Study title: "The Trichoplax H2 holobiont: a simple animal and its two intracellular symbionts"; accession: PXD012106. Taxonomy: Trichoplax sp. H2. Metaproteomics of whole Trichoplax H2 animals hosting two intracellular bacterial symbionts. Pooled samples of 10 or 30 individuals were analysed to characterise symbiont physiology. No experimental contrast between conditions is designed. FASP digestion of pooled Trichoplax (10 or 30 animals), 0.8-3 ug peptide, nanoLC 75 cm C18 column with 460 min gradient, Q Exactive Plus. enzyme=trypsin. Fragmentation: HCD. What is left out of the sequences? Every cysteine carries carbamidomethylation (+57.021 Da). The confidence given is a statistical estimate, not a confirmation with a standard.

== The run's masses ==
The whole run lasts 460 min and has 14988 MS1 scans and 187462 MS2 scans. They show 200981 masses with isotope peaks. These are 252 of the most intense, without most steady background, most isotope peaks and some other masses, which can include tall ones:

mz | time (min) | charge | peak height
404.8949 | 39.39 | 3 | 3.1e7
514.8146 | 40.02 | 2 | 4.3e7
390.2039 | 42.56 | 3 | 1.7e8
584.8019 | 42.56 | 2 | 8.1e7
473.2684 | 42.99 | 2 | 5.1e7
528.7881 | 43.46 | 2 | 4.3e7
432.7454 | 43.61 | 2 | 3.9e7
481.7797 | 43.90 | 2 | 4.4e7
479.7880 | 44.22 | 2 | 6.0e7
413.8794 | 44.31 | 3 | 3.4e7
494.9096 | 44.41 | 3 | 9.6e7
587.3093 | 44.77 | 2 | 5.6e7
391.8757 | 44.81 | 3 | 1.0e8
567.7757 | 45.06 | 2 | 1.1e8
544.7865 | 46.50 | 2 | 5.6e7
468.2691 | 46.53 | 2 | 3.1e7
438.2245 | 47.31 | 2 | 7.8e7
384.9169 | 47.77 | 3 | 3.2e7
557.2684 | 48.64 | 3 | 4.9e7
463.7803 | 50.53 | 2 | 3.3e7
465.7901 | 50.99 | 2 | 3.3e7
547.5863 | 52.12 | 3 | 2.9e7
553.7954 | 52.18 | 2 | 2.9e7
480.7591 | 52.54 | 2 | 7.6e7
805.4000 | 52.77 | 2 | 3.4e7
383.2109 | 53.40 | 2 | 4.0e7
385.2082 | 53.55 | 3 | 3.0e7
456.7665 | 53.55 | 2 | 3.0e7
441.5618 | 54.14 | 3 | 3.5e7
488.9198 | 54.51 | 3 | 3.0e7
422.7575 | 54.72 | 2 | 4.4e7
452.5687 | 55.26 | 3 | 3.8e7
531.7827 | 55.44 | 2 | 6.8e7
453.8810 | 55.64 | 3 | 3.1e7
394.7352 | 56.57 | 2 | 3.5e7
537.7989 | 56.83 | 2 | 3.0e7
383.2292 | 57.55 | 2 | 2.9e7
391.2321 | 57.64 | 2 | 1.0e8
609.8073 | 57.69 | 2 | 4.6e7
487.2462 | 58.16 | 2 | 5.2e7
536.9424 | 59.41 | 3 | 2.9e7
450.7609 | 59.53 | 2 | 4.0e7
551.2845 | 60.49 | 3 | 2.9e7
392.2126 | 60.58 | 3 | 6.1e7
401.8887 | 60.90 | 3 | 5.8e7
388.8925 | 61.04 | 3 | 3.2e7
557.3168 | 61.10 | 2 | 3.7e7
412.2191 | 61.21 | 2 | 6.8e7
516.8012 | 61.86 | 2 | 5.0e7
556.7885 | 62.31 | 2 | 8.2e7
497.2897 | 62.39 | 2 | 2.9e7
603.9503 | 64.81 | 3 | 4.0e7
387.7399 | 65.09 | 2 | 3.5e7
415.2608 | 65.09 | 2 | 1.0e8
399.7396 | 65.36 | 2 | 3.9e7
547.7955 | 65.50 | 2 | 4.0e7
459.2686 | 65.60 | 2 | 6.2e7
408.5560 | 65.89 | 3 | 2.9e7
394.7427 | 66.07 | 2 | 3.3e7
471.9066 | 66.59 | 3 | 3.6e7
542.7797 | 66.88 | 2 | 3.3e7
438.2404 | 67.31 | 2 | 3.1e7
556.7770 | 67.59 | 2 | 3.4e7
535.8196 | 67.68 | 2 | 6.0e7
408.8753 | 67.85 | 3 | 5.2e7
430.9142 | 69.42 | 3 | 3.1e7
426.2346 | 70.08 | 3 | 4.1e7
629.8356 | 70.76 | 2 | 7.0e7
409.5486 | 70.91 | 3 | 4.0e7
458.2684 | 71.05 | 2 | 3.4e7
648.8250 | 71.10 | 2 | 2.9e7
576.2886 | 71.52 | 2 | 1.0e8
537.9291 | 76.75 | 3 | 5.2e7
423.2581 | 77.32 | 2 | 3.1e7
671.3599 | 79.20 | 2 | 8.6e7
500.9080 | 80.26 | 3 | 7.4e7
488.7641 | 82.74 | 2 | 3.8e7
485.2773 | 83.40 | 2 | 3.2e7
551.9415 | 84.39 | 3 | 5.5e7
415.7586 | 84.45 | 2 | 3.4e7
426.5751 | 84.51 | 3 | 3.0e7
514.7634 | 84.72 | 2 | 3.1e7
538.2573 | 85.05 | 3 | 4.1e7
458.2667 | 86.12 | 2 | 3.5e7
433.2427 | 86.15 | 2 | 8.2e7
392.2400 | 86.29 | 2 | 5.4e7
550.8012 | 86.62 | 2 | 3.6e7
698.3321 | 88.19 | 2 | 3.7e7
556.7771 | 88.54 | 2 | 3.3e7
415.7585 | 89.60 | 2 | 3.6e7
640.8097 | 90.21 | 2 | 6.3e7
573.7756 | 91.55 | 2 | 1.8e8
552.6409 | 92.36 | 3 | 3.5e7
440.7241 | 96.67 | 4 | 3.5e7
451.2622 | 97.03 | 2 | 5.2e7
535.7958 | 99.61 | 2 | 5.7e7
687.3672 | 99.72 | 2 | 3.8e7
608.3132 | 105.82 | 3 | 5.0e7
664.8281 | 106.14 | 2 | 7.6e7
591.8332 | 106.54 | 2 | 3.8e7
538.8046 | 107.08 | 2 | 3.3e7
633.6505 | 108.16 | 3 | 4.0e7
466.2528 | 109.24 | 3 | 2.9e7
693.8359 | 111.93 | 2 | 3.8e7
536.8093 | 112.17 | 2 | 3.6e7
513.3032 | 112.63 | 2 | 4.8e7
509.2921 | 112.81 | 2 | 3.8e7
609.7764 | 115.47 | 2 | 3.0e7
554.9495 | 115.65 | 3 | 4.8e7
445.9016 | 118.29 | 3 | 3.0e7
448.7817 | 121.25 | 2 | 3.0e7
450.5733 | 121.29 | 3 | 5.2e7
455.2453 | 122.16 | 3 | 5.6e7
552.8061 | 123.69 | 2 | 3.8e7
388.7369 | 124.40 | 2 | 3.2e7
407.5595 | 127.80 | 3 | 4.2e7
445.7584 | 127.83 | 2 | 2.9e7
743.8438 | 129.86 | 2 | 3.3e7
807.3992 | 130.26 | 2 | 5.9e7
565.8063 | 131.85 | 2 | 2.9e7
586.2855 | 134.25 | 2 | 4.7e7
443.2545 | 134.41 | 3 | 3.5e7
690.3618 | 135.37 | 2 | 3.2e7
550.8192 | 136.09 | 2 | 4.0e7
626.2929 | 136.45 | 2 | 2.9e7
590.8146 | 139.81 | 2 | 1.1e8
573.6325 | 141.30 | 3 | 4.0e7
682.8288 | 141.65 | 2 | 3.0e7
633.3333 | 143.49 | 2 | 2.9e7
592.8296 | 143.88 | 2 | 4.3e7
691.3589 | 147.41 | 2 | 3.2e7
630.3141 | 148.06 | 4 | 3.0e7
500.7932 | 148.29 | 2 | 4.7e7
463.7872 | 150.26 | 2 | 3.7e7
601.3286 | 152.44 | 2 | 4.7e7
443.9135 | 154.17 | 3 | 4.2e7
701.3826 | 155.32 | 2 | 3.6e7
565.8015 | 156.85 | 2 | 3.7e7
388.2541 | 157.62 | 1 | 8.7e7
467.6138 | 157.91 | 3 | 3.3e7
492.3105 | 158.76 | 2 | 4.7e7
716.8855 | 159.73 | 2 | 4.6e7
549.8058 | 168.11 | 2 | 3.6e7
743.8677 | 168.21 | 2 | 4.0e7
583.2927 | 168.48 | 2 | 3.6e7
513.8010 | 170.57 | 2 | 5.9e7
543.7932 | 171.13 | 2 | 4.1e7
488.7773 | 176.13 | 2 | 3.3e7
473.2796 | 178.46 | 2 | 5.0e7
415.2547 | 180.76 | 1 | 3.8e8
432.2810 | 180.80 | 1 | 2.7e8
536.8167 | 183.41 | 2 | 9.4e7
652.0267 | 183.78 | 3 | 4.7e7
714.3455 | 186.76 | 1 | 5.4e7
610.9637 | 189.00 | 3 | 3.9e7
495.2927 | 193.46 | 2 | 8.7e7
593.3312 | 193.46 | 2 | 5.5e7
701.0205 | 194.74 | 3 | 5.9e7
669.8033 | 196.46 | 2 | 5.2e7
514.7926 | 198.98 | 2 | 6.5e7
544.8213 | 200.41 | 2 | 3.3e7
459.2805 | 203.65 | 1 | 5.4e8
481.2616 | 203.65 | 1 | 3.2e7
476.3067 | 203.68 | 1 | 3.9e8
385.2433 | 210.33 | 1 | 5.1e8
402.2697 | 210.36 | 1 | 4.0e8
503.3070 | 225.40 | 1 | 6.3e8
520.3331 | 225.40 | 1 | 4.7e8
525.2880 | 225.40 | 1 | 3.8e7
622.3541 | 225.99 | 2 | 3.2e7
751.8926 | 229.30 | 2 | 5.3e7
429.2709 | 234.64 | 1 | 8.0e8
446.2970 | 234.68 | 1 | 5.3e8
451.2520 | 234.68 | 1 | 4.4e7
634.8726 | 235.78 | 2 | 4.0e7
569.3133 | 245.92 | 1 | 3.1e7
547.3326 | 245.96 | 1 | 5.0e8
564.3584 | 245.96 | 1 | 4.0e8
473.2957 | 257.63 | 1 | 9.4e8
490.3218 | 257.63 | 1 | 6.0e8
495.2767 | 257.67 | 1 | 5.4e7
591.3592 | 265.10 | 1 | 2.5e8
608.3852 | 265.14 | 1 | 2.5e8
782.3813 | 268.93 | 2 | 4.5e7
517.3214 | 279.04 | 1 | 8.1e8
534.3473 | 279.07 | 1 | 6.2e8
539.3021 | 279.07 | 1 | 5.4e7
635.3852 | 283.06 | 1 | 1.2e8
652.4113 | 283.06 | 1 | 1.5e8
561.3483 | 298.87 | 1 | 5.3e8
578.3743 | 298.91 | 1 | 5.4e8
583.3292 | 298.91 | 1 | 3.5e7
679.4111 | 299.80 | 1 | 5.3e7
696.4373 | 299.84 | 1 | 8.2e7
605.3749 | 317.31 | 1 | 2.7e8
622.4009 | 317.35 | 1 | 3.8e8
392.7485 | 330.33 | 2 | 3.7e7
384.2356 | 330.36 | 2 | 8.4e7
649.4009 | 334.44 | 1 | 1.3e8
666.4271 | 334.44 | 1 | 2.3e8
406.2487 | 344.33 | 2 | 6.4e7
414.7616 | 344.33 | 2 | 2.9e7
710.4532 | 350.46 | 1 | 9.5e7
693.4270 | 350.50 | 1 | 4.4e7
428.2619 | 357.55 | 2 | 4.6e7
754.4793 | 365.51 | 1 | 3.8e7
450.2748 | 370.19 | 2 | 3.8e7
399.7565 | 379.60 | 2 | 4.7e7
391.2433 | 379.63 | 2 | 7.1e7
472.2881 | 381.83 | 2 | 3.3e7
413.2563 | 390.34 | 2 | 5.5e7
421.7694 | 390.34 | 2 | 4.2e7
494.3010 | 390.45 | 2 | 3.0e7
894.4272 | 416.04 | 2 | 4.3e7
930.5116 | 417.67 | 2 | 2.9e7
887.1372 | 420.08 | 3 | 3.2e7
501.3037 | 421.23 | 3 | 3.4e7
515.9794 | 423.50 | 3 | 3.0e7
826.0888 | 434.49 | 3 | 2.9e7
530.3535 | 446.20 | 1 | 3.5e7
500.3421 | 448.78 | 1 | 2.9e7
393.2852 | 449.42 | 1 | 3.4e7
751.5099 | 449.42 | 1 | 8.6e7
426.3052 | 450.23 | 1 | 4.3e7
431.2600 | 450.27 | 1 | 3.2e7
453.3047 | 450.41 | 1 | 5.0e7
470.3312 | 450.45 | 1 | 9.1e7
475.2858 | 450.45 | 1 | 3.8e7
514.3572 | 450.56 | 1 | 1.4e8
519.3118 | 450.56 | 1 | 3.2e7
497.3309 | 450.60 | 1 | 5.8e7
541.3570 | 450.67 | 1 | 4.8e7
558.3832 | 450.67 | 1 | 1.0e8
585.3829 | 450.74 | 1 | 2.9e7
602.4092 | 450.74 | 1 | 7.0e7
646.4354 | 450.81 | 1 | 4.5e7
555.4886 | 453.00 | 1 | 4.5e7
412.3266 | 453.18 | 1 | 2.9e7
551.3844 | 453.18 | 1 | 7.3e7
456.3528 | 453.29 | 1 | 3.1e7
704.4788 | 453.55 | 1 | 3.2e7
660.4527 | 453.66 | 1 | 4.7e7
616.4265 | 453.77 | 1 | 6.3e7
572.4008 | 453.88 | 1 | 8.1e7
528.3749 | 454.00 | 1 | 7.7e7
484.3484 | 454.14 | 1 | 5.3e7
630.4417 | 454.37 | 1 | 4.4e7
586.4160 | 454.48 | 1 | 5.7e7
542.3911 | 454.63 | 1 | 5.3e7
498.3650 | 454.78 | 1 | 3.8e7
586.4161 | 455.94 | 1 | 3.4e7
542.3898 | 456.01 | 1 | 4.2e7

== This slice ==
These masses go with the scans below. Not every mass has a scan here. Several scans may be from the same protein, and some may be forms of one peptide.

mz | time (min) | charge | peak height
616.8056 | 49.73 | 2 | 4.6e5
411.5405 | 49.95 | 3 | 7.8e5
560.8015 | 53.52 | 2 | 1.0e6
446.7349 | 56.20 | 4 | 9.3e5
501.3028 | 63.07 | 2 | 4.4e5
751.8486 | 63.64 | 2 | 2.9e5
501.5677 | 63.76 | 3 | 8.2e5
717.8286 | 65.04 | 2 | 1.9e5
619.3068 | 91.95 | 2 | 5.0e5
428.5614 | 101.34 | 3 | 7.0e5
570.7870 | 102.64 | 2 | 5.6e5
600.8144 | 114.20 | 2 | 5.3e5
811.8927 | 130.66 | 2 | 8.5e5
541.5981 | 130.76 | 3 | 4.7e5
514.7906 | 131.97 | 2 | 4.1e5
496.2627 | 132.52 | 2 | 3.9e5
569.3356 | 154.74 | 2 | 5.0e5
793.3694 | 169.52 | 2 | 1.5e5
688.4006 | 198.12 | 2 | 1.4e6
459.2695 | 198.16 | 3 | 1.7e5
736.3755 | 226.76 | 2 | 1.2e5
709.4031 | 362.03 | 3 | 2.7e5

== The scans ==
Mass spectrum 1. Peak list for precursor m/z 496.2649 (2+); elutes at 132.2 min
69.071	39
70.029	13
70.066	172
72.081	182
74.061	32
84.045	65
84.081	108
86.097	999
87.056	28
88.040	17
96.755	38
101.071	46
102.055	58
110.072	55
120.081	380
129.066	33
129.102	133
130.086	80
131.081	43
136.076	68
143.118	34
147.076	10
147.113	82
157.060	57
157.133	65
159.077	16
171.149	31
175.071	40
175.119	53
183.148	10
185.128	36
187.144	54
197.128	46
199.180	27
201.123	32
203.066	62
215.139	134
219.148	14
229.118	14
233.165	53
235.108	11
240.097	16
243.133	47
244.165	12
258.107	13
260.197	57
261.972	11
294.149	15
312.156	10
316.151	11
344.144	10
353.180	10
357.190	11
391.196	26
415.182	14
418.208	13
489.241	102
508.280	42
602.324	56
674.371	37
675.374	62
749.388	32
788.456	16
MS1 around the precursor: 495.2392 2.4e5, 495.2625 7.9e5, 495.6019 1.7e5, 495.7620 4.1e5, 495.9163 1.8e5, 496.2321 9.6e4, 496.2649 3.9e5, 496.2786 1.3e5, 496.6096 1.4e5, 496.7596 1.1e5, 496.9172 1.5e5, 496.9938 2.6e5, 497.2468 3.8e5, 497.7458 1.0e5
What each peak is:
y(1) +R	175.119
y(3) +NE	418.208
y(4) +A	489.241
y(5) +L	602.324
y(6) +F	749.388
b(2) +EL	243.133
a(1)	102.055
a(2)	215.139
internal LA-CO	157.133
internal LA	185.128
Imm-E-H2O	84.045
Imm-L/I	86.097
Imm-N	87.056
Imm-F	120.081
Leading candidate: ELFLANER (98%)
Protein: Coiled-coil domain-containing protein 62 (TRIADDRAFT_52689, B3RJV3, Trichoplax adhaerens)

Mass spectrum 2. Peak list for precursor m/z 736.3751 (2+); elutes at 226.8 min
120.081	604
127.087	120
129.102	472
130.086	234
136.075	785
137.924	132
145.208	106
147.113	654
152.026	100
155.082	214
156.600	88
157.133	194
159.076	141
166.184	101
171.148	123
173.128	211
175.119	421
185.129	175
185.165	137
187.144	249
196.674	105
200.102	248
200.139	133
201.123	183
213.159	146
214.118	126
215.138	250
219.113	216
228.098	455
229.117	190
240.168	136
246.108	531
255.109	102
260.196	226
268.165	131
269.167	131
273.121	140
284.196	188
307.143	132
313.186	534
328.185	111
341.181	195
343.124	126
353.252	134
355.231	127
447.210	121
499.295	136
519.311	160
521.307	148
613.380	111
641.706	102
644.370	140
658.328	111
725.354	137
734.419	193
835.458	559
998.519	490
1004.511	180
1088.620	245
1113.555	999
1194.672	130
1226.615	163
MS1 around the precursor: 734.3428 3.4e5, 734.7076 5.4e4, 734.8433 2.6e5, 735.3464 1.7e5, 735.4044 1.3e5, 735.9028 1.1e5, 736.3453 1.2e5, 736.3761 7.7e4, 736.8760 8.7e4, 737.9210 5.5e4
What each peak is:
y(1) +K	147.113
y(2) +L	260.196
y(4) +NF	521.307
y(6) +NV	734.419
y(7) +T	835.458
y(8) +Y	998.519
y(9) +D	1113.555
b(3) +SGT	246.108
y(1)-H2O	129.102
y(1)-NH3	130.086
b(3)-H2O	228.098
b(4)-H2O	341.181
internal GT	159.076
internal TL-CO	187.144
internal LD-CO	201.123
internal NV	214.118
internal TL	215.138
internal LD	229.117
Imm-F	120.081
Imm-Y	136.075
Leading candidate: SGTLDYTNVNFLK (99%)
Protein: Small ribosomal subunit protein mS40 (TRIADDRAFT_60057, B3S764, Trichoplax adhaerens)

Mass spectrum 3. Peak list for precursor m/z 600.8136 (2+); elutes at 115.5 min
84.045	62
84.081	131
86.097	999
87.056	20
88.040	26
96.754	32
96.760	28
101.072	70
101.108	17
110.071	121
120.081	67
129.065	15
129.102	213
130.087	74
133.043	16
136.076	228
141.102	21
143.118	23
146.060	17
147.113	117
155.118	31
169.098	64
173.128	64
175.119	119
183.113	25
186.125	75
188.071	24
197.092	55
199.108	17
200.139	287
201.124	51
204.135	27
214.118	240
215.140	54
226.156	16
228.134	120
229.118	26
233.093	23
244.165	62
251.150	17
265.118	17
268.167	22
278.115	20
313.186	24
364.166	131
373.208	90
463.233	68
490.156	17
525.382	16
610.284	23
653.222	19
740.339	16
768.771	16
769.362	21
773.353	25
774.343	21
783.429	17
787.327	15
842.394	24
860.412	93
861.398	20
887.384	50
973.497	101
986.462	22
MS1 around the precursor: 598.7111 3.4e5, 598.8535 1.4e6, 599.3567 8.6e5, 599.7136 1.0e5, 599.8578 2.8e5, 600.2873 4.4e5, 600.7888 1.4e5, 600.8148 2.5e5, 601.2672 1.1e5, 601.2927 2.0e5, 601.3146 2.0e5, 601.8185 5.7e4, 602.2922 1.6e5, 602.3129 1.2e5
What each peak is: none
Leading candidate: no confident match

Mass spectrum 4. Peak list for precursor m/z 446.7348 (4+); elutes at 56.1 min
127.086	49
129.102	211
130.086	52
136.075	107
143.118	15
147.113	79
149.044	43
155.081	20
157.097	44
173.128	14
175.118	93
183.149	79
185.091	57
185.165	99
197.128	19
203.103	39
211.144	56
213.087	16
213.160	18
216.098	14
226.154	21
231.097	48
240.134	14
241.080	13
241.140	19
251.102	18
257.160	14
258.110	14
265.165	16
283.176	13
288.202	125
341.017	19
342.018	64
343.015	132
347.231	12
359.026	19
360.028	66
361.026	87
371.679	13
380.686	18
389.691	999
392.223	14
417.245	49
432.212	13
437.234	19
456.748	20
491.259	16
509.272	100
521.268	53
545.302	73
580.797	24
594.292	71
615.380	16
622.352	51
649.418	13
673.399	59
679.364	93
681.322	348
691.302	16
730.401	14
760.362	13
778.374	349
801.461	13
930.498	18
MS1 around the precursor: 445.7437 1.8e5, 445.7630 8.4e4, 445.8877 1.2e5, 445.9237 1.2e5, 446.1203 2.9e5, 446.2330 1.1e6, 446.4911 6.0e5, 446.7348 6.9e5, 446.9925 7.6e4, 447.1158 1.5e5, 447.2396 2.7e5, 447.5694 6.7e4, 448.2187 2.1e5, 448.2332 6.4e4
What each peak is: none
Leading candidate: unidentified

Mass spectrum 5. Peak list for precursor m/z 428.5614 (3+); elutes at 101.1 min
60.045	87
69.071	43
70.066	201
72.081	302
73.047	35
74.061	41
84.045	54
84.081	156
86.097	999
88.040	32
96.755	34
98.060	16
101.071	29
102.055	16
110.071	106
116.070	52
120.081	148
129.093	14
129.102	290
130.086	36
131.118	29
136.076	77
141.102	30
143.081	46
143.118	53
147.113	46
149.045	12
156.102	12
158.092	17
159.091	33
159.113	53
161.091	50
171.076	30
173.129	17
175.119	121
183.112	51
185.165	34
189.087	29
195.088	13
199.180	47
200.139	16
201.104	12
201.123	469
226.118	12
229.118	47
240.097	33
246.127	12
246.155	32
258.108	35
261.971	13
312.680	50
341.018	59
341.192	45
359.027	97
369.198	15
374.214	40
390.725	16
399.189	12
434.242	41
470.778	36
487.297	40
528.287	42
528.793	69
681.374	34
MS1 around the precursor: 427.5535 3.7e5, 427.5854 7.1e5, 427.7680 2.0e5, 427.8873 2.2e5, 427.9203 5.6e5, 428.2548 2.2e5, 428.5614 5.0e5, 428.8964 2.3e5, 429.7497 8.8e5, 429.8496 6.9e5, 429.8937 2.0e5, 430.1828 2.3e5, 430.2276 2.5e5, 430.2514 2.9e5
What each peak is:
y(1) +R	175.119
y(2) +A	246.155
y(3) +Q	374.214
y(4) +L	487.297
y(5)(2+) +H	312.680
y(6) +G	681.374
y(6)(2+)	341.192
y(7)(2+) +V	390.725
y(8)(2+) +S	434.242
y(10)(2+) +ST	528.287
b(2) +DL	229.118
b(8)(2+)	399.189
y(1)-NH3	158.092
a(1)	88.040
a(2)	201.123
internal ST-CO	161.091
internal ST-H2O	171.076
internal ST	189.087
internal GH	195.088
Imm-S	60.045
Imm-V	72.081
Imm-T	74.061
Imm-Q-NH3	84.045
Imm-L/I	86.097
Imm-Q	101.071
Imm-H	110.071
Leading candidate: DLSTSVGHLQAR (99%)
Protein: Coiled-coil domain-containing protein 62 (TRIADDRAFT_52689, B3RJV3, Trichoplax adhaerens)

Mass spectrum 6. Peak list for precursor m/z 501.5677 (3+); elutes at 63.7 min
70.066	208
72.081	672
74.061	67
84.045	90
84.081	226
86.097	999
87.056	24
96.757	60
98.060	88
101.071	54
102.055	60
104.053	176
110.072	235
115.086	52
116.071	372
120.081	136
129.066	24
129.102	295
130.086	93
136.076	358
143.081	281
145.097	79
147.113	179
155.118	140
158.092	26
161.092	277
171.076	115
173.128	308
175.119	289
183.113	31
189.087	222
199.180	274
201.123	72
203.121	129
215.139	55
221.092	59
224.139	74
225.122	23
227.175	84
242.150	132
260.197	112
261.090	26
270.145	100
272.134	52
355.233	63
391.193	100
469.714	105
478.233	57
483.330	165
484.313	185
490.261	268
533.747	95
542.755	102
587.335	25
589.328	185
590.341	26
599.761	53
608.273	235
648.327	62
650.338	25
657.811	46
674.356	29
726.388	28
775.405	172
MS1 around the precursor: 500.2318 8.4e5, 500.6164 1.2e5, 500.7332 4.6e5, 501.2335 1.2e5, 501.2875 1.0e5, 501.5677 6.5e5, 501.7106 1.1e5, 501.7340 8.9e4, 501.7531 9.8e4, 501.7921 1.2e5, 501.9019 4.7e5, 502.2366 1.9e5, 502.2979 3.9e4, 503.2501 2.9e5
What each peak is:
y(1) +R	175.119
y(3) +SE	391.193
y(4) +V	490.261
y(5) +V	589.328
y(6) +H	726.388
y(8)(2+) +DN	478.233
y(9)(2+) +E	542.755
y(10)(2+) +M	608.273
y(11)(2+) +V	657.811
b(2) +ST	189.087
y(1)-NH3	158.092
y(9)-H2O(2+)	533.747
y(10)-NH3(2+)	599.761
b(2)-H2O	171.076
b(3)-H2O	270.145
a(2)	161.092
Imm-V	72.081
Imm-T	74.061
Imm-E-H2O	84.045
Imm-N	87.056
Imm-E	102.055
Imm-M	104.053
Imm-H	110.072
Leading candidate: STVMEDNHVVSER (99%)
Protein: Uncharacterized protein (TRIADDRAFT_60461, B3S898, Trichoplax adhaerens)

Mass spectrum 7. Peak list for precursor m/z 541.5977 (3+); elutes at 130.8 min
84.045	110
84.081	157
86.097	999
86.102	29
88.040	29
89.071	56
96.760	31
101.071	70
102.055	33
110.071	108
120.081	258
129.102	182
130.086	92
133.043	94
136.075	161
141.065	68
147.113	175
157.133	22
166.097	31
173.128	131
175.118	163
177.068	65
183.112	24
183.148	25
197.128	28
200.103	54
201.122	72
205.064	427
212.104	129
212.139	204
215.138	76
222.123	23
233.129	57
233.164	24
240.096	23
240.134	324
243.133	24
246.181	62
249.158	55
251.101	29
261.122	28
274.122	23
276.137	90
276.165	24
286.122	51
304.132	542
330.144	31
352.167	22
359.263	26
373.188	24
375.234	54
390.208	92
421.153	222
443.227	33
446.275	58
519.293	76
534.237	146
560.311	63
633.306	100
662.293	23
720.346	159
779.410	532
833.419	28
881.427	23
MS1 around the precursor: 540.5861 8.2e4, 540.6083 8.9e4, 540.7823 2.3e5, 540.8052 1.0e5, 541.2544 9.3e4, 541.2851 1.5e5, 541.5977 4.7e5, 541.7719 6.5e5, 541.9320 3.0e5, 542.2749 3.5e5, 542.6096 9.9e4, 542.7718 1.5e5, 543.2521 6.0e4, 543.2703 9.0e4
What each peak is:
y(1) +R	175.118
y(2) +T	276.165
y(3) +V	375.234
y(4) +A	446.275
y(5) +N	560.311
y(6) +C	720.346
y(7) +I	833.419
b(2) +AQ	200.103
y(6)-NH3(2+)	352.167
internal VIC	373.188
Imm-Q-NH3	84.045
Imm-L/I	86.097
Imm-D	88.040
Imm-Q	101.071
Imm-C(cam)	133.043
Leading candidate: AQSSTTDVICNAVTR (99%)
Protein: Uncharacterized protein (TRIADDRAFT_60461, B3S898, Trichoplax adhaerens)
Probably co-isolated: M[Oxidation]GVPYCIVK, charge 2, m/z 541.77; its peaks: y(1) 147.113, b(2) 205.064, y(2) 246.181, b(3) 304.132, y(3) 359.263, y(4) 519.293, y(6) 779.410

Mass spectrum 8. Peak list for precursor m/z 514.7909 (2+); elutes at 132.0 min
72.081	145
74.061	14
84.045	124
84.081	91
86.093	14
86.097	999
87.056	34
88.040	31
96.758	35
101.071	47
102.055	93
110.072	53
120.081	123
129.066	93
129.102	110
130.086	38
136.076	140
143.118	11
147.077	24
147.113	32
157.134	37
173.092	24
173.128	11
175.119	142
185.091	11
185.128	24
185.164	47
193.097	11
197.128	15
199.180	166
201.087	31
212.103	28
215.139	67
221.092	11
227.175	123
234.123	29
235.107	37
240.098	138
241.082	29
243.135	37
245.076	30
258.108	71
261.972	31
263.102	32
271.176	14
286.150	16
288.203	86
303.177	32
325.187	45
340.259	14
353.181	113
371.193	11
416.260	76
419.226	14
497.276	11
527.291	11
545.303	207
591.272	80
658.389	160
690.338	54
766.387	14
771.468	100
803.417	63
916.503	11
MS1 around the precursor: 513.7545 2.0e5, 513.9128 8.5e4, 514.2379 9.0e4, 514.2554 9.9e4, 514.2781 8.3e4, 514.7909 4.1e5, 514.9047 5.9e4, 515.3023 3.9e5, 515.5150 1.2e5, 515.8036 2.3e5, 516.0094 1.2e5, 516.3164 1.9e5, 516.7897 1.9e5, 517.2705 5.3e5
What each peak is:
y(1) +R	175.119
y(2) +Q	303.177
y(3) +L	416.260
y(4) +E	545.303
y(5) +I	658.389
y(6) +L	771.468
b(2) +EQ	258.108
b(3) +L	371.193
y(2)-NH3	286.150
y(4)-H2O	527.291
b(2)-H2O	240.098
b(2)-NH3	241.082
b(3)-H2O	353.181
a(1)	102.055
internal LI-CO	199.180
internal IE-CO	215.139
internal LI	227.175
internal IE	243.135
Imm-E-H2O	84.045
Imm-L/I	86.097
Imm-Q	101.071
Leading candidate: EQLIELQR (99%)
Protein: Coiled-coil domain-containing protein 62 (TRIADDRAFT_52689, B3RJV3, Trichoplax adhaerens)

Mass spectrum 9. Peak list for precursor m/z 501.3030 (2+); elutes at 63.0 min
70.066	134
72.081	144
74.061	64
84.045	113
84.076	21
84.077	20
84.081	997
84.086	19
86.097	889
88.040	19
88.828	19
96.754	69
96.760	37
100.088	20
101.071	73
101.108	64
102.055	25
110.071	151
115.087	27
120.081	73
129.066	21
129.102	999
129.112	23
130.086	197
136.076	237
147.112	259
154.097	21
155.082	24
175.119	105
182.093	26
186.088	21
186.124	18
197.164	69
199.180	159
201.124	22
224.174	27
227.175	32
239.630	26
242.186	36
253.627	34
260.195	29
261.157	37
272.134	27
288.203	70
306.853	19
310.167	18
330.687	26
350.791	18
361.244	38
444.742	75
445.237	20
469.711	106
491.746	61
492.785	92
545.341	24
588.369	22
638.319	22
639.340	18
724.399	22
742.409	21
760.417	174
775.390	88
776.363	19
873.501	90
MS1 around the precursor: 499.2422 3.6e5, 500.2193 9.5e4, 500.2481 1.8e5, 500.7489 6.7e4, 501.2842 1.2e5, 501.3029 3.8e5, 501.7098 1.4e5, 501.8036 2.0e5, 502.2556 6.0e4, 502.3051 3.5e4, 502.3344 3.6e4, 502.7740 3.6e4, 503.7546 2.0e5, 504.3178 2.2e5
What each peak is:
y(1) +K	147.112
y(2) +I	260.195
y(3) +T	361.244
y(5) +QV	588.369
y(7) +GD	760.417
y(8) +L	873.501
b(2) +KL	242.186
b(7)	742.409
y(1)-H2O	129.102
y(1)-NH3	130.086
b(2)-H2O	224.174
b(7)-H2O	724.399
a(1)	101.108
prec-NH3(2+)	492.785
Imm-V	72.081
Imm-T	74.061
Imm-Q-NH3	84.045
Imm-K-NH3	84.081
Imm-L/I	86.097
Imm-D	88.040
Imm-Q	101.071
Leading candidate: KLGDQVTIK (99%)
Protein: Uncharacterized protein (TRIADDRAFT_52683, B3RJU7, Trichoplax adhaerens)

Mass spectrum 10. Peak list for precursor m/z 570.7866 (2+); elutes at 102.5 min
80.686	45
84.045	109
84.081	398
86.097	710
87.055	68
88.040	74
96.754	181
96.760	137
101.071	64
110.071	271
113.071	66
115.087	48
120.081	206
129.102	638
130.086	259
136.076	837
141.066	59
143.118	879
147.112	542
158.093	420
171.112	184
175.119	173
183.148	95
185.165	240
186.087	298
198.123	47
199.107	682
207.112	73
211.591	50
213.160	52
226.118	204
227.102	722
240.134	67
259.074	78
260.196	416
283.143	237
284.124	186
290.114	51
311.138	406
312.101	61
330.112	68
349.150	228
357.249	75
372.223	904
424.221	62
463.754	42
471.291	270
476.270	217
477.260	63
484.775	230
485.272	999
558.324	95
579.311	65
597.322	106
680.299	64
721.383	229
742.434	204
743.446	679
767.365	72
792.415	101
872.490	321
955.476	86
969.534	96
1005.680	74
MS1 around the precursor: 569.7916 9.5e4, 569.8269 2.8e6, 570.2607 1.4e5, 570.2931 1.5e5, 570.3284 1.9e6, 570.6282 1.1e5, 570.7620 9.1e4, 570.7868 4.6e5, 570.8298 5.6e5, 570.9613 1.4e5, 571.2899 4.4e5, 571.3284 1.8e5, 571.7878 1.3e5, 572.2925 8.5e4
What each peak is:
y(1) +K	147.112
y(4) +PLN	471.291
y(5) +S	558.324
y(6) +Y	721.383
y(7) +A	792.415
y(8) +Y	955.476
b(2) +NA	186.087
b(3) +Y	349.150
y(1)-H2O	129.102
y(1)-NH3	130.086
a(1)	87.055
a(2)	158.093
Imm-K-NH3	84.081
Imm-L/I	86.097
Imm-Y	136.076
Leading candidate: NAYAYSPLNK (99%)
Protein: Enhancer of rudimentary homolog (TRIADDRAFT_26253, B3S0H7, Trichoplax adhaerens)

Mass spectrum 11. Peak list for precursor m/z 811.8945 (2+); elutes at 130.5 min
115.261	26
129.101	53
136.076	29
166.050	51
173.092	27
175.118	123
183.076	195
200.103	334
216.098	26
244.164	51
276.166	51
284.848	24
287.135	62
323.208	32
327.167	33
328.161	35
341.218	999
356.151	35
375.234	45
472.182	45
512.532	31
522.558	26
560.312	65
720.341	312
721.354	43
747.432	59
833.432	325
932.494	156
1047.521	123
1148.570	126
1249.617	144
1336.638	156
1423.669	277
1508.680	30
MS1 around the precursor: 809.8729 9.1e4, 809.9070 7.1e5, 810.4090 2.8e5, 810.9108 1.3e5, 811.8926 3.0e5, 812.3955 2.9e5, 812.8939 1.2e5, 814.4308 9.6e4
The same neutral mass as scan 7, in a different charge state and at about the same time. Recurring here: that scan's b(2), y(1), y(2), y(3), y(5), y(6) and y(7).
What each peak is:
y(1) +R	175.118
y(2) +T	276.166
y(3) +V	375.234
y(5) +NA	560.312
y(6) +C	720.341
y(7) +I	833.432
y(8) +V	932.494
y(9) +D	1047.521
y(10) +T	1148.570
y(11) +T	1249.617
y(12) +S	1336.638
y(13) +S	1423.669
b(2) +AQ	200.103
b(3) +S	287.135
b(2)-NH3	183.076
b(4)-H2O	356.151
internal QS	216.098
Leading candidate: AQSSTTDVICNAVTR (99%)
Protein: Uncharacterized protein (TRIADDRAFT_60461, B3S898, Trichoplax adhaerens)

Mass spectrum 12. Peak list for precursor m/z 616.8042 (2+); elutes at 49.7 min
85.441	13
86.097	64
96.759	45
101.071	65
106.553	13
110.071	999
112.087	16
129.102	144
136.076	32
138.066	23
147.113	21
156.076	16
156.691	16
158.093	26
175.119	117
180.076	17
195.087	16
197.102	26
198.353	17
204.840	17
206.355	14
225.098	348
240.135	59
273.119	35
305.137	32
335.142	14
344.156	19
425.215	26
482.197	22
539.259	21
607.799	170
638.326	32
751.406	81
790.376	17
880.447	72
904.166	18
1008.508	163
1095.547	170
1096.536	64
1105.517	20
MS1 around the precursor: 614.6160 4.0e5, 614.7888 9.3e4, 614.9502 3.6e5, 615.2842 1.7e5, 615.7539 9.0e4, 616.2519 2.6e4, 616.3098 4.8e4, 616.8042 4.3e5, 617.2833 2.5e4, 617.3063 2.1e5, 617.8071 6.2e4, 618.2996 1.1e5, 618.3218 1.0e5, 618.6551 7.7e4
What each peak is:
y(1) +R	175.119
y(3) +SY	425.215
y(4) +N	539.259
y(5) +V	638.326
y(6) +I	751.406
y(7) +E	880.447
y(8) +Q	1008.508
y(9) +S	1095.547
b(2) +HS	225.098
b(4) +QE	482.197
y(1)-NH3	158.093
b(3)-H2O	335.142
b(7)-H2O	790.376
a(2)	197.102
prec-H2O(2+)	607.799
Imm-L/I	86.097
Imm-Q	101.071
Imm-H	110.071
Imm-R-NH3	112.087
Imm-Y	136.076
Leading candidate: HSQEIVNSYR (99%)
Protein: Aminotransferase class V domain-containing protein (TRIADDRAFT_57264, B3RYY8, Trichoplax adhaerens)

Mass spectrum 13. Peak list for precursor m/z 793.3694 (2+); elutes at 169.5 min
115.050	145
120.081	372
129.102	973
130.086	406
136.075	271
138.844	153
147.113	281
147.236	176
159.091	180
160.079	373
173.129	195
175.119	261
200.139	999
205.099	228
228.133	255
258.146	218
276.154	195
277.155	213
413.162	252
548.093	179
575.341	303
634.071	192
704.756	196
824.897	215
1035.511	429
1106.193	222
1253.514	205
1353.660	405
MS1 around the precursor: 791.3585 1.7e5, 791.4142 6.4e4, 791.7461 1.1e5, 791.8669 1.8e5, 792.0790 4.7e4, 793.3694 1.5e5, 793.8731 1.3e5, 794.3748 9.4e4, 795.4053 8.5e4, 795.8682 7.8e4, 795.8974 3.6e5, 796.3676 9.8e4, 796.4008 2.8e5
What each peak is: none
Leading candidate: none found

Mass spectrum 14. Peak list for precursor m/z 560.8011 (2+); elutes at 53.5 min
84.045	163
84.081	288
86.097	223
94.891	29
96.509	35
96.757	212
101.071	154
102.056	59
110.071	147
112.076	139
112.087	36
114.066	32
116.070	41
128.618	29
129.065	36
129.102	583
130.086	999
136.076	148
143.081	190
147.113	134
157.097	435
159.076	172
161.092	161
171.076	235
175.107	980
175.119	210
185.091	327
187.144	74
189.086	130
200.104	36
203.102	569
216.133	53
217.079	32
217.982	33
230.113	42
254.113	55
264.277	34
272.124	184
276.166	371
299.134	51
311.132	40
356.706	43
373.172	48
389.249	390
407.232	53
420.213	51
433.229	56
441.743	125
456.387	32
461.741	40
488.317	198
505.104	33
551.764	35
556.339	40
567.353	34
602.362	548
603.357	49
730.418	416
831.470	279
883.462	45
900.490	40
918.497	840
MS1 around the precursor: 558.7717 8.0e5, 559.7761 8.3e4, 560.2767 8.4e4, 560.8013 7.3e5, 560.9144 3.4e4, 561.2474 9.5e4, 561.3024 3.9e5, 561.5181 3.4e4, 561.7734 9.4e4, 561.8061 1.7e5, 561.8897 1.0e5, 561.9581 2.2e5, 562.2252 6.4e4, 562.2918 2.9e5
What each peak is:
y(1) +R	175.119
y(2) +T	276.166
y(3) +I	389.249
y(4) +V	488.317
y(5) +N	602.362
y(6) +Q	730.418
y(7) +T	831.470
y(8) +S	918.497
b(2) +TT	203.102
y(6)-H2O(2+)	356.706
y(7)-H2O(2+)	407.232
y(8)-H2O	900.490
b(2)-H2O	185.091
b(3)-H2O	272.124
b(4)-H2O	373.172
a(2)	175.107
internal TS-CO	161.092
internal TS-H2O	171.076
internal TS	189.086
internal TQ	230.113
Imm-Q-NH3	84.045
Imm-L/I	86.097
Imm-Q	101.071
Imm-R-NH3	112.087
Leading candidate: TTSTQNVITR (99%)
Protein: Uncharacterized protein (TRIADDRAFT_60461, B3S898, Trichoplax adhaerens)

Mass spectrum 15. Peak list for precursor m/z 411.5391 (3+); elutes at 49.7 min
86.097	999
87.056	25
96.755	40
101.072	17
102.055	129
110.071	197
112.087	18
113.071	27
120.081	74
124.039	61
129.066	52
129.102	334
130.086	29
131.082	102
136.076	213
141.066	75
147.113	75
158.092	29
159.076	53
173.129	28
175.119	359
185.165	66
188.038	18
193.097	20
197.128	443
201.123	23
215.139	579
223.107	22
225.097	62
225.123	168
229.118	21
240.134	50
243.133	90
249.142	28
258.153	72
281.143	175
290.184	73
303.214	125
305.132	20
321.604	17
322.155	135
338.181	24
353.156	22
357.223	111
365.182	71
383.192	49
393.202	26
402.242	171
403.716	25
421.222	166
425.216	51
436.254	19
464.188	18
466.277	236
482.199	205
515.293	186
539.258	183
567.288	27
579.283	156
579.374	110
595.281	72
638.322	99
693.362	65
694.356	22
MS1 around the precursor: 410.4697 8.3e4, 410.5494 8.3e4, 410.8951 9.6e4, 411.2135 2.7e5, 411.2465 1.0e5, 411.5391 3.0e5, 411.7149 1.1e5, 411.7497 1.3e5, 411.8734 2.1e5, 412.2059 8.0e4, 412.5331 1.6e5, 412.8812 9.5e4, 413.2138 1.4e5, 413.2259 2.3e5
Same neutral mass as scan 12, in a different charge state and at about the same time. Recurring here: that scan's b(2), b(4), y(1), y(3), y(4) and y(5).
What each peak is:
y(1) +R	175.119
y(2) +Y	338.181
y(3) +S	425.216
y(4) +N	539.258
y(5) +V	638.322
b(2) +HS	225.097
b(3) +Q	353.156
b(4) +E	482.199
b(5) +I	595.281
b(6) +V	694.356
y(1)-NH3	158.092
b(4)-H2O	464.188
a(5)	567.288
Imm-L/I	86.097
Imm-N	87.056
Imm-Q	101.072
Imm-E	102.055
Imm-H	110.071
Imm-R-NH3	112.087
Imm-Y	136.076
Leading candidate: HSQEIVNSYR (99%)
Protein: Aminotransferase class V domain-containing protein (TRIADDRAFT_57264, B3RYY8, Trichoplax adhaerens)

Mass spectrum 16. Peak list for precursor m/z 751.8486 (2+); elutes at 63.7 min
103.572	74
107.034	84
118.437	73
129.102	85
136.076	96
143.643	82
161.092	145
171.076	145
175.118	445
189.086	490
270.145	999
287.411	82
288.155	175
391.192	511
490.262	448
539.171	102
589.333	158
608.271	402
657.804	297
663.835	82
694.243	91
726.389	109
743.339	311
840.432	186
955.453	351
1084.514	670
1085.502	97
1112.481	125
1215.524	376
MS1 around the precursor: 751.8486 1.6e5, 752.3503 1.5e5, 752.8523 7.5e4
The same neutral mass as scan 6, at another charge and at about the same time. Recurring here: that scan's b(2), y(1), y(3), y(4), y(5), y(6), y(10)(2+) and y(11)(2+).
What each peak is:
y(1) +R	175.118
y(3) +SE	391.192
y(4) +V	490.262
y(5) +V	589.333
y(6) +H	726.389
y(7) +N	840.432
y(8) +D	955.453
y(9) +E	1084.514
y(10) +M	1215.524
y(10)(2+)	608.271
y(11)(2+) +V	657.804
b(2) +ST	189.086
b(3) +V	288.155
b(2)-H2O	171.076
b(3)-H2O	270.145
a(2)	161.092
prec-NH3(2+)	743.339
Leading candidate: STVMEDNHVVSER (99%)
Protein: Uncharacterized protein (TRIADDRAFT_60461, B3S898, Trichoplax adhaerens)

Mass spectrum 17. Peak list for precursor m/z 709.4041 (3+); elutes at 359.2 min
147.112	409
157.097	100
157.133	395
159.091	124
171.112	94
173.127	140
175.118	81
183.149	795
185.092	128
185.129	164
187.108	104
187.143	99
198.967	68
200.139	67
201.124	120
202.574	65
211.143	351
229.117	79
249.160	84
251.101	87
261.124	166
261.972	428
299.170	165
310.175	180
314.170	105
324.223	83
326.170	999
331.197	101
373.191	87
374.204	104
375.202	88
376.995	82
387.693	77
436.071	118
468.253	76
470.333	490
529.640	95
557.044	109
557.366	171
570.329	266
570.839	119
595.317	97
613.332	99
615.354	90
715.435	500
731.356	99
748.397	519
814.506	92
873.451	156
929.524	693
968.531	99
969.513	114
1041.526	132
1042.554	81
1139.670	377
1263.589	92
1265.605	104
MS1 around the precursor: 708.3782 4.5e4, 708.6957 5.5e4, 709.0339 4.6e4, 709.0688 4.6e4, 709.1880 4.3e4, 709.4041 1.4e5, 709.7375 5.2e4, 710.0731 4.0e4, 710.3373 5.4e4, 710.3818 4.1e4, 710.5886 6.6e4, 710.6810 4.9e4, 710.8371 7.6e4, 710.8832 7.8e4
What each peak is: none
Leading candidate: no confident match

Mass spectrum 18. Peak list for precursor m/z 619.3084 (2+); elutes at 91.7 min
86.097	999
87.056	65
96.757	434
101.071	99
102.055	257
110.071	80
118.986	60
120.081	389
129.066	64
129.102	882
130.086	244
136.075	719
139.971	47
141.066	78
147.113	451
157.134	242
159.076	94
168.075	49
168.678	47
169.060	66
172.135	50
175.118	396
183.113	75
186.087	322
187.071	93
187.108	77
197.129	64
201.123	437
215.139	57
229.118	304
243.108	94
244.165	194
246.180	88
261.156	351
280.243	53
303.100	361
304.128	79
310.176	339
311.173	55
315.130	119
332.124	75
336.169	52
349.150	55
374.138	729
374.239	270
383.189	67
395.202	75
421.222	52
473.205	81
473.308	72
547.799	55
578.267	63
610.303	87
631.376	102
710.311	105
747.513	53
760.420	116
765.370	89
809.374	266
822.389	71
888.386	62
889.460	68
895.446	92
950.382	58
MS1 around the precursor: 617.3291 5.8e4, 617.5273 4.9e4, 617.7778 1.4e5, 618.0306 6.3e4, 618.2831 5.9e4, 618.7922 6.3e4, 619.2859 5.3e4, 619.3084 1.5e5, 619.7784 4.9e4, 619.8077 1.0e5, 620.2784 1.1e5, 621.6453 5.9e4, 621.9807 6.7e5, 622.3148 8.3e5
What each peak is:
y(1) +K	147.113
y(2) +N	261.156
y(3) +L	374.239
y(4) +V	473.308
y(6) +AS	631.376
y(7) +E	760.420
y(8) +E	889.460
b(2) +QG	186.087
b(3) +Y	349.150
y(1)-H2O	129.102
y(1)-NH3	130.086
b(2)-H2O	168.075
b(2)-NH3	169.060
b(3)-NH3	332.124
a(1)	101.071
prec-H2O(2+)	610.303
Imm-L/I	86.097
Imm-N	87.056
Imm-E	102.055
Imm-Y	136.075
Leading candidate: QGYEEASVLNK (99%)
Protein: Uncharacterized protein (TRIADDRAFT_60461, B3S898, Trichoplax adhaerens)

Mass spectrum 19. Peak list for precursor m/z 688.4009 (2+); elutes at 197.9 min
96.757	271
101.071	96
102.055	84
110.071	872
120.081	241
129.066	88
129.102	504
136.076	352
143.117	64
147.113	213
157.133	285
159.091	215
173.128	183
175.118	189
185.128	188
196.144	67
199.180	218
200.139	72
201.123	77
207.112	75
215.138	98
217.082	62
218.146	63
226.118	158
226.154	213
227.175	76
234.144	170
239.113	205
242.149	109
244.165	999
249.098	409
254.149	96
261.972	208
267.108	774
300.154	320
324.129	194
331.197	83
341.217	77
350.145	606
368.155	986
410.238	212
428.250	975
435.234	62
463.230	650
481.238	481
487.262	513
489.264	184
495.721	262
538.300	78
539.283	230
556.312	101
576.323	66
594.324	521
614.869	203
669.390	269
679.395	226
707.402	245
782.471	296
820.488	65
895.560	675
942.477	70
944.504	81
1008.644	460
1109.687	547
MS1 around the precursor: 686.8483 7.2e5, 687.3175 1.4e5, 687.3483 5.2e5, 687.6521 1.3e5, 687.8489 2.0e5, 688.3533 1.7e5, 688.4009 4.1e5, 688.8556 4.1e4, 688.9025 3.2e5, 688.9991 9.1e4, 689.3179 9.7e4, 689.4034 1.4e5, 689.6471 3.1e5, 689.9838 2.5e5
What each peak is:
y(1) +K	147.113
y(2) +P	244.165
y(3) +S	331.197
y(4) +P	428.250
y(5) +Q	556.312
y(6) +I	669.390
y(7) +L	782.471
y(8) +L	895.560
y(9) +I	1008.644
y(10) +T	1109.687
b(2) +[Acetyl]-SH	267.108
b(3) +T	368.155
b(4) +I	481.238
b(5) +L	594.324
b(6) +L	707.402
b(7) +I	820.488
y(1)-H2O	129.102
y(2)-H2O	226.154
y(4)-H2O	410.238
y(5)-H2O	538.300
y(5)-NH3	539.283
y(11)-H2O(2+)	614.869
b(2)-H2O	249.098
b(3)-H2O	350.145
b(4)-H2O	463.230
a(1)	102.055
a(2)	239.113
prec-H2O(2+)	679.395
internal IL-CO	199.180
internal TI	215.138
internal QP	226.118
internal IL	227.175
internal IQ	242.149
Imm-Q	101.071
Imm-H	110.071
Leading candidate: [Acetyl]-SHTILLIQPSPK (99%)
Protein: Enhancer of rudimentary homolog (TRIADDRAFT_26253, B3S0H7, Trichoplax adhaerens)

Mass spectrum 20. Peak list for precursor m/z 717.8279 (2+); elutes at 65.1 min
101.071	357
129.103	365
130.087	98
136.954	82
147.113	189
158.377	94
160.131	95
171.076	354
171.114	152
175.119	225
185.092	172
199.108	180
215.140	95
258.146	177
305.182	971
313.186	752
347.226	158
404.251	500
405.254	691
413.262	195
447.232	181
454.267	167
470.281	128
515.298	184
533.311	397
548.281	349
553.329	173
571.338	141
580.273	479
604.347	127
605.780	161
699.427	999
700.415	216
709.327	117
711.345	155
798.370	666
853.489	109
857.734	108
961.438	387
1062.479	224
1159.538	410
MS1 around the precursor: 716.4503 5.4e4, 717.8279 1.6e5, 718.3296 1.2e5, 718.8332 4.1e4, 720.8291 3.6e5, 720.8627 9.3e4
What each peak is:
y(1) +R	175.119
y(4) +GTN	447.232
y(5) +T	548.281
y(6) +Y	711.345
y(7) +S	798.370
y(8) +Y	961.438
y(9) +T	1062.479
y(10) +P	1159.538
y(10)(2+)	580.273
b(2)-H2O	171.076
Leading candidate: TSSPTYSYTGTNR (99%)
Protein: Coiled-coil domain-containing protein 62 (TRIADDRAFT_52689, B3RJV3, Trichoplax adhaerens)

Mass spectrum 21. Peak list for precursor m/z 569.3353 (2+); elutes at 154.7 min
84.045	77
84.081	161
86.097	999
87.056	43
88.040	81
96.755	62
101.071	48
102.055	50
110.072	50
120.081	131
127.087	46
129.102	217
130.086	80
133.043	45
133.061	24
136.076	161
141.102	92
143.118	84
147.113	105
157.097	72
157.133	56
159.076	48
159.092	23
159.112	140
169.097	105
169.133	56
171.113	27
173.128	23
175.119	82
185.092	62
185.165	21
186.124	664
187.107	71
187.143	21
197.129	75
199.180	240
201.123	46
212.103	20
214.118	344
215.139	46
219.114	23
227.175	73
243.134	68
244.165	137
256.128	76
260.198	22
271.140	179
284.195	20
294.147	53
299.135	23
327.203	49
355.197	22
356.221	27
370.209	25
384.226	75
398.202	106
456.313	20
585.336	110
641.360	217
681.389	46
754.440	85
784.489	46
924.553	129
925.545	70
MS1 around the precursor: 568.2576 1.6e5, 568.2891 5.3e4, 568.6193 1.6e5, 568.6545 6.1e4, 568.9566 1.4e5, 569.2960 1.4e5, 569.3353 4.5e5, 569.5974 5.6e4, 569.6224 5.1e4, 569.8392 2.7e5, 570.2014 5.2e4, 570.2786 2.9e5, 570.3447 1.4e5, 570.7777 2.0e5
What each peak is:
y(1) +K	147.113
y(2) +P	244.165
y(6)	641.360
y(7) +I	754.440
y(9) +GI	924.553
b(2) +NV	214.118
b(3) +G	271.140
b(4) +I	384.226
b(7) +IPS	681.389
y(1)-H2O	129.102
y(1)-NH3	130.086
a(1)	87.056
a(2)	186.124
internal GI-CO	143.118
internal VG	157.097
internal VP-CO	169.133
internal GI	171.113
internal PS	185.092
internal VP	197.129
internal II-CO	199.180
internal II	227.175
internal GII	284.195
internal PSN	299.135
internal PSNV	398.202
Imm-K-NH3	84.081
Imm-L/I	86.097
Leading candidate: NVGIIPSNVPK (99%)
Protein: Coiled-coil domain-containing protein 62 (TRIADDRAFT_52689, B3RJV3, Trichoplax adhaerens)

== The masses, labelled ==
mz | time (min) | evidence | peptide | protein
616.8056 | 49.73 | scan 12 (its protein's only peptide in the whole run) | HSQEIVNSYR | Aminotransferase class V domain-containing protein (B3RYY8) (rests on one peptide)
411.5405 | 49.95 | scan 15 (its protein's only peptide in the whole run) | HSQEIVNSYR | Aminotransferase class V domain-containing protein (B3RYY8) (rests on one peptide)
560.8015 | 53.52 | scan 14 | TTSTQNVITR | Uncharacterized protein (B3S898)
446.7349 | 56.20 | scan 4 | unknown | -
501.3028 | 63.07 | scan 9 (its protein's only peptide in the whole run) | KLGDQVTIK | Uncharacterized protein (B3RJU7) (rests on one peptide)
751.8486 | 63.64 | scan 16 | STVMEDNHVVSER | Uncharacterized protein (B3S898)
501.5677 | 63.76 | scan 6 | STVMEDNHVVSER | Uncharacterized protein (B3S898)
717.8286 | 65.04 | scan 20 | TSSPTYSYTGTNR | Coiled-coil domain-containing protein 62 (B3RJV3)
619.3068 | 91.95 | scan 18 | QGYEEASVLNK | Uncharacterized protein (B3S898)
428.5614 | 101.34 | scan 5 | DLSTSVGHLQAR | Coiled-coil domain-containing protein 62 (B3RJV3)
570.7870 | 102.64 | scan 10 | NAYAYSPLNK | Enhancer of rudimentary homolog (B3S0H7)
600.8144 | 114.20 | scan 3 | unknown | -
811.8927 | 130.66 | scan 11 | AQSSTTDVICNAVTR | Uncharacterized protein (B3S898)
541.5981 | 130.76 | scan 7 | AQSSTTDVICNAVTR | Uncharacterized protein (B3S898)
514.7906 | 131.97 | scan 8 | EQLIELQR | Coiled-coil domain-containing protein 62 (B3RJV3)
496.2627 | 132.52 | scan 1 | ELFLANER | Coiled-coil domain-containing protein 62 (B3RJV3)
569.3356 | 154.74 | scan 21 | NVGIIPSNVPK | Coiled-coil domain-containing protein 62 (B3RJV3)
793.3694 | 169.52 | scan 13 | unknown | -
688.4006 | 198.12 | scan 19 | [Acetyl]-SHTILLIQPSPK | Enhancer of rudimentary homolog (B3S0H7)
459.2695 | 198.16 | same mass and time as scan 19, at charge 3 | [Acetyl]-SHTILLIQPSPK | Enhancer of rudimentary homolog (B3S0H7)
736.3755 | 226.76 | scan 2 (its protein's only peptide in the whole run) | SGTLDYTNVNFLK | Small ribosomal subunit protein mS40 (B3S764) (rests on one peptide)
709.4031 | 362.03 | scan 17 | unknown | -

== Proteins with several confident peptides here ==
- Scans 1, 5, 8, 20 and 21: 5 peptides of Coiled-coil domain-containing protein 62 (TRIADDRAFT_52689, B3RJV3, Trichoplax adhaerens). These scans cover residues 75-85, 89-101, 253-264, 362-369 and 374-381 of its 533 residues.
- Scans 6, 7, 11, 14, 16 and 18: 4 peptides of Uncharacterized protein (TRIADDRAFT_60461, B3S898, Trichoplax adhaerens). These scans cover residues 103-112, 333-347, 502-514 and 691-701 of its 780 residues.
- Scans 10 and 19: 2 peptides of Enhancer of rudimentary homolog (TRIADDRAFT_26253, B3S0H7, Trichoplax adhaerens). These scans cover residues 1-12 and 74-83 of its 100 residues.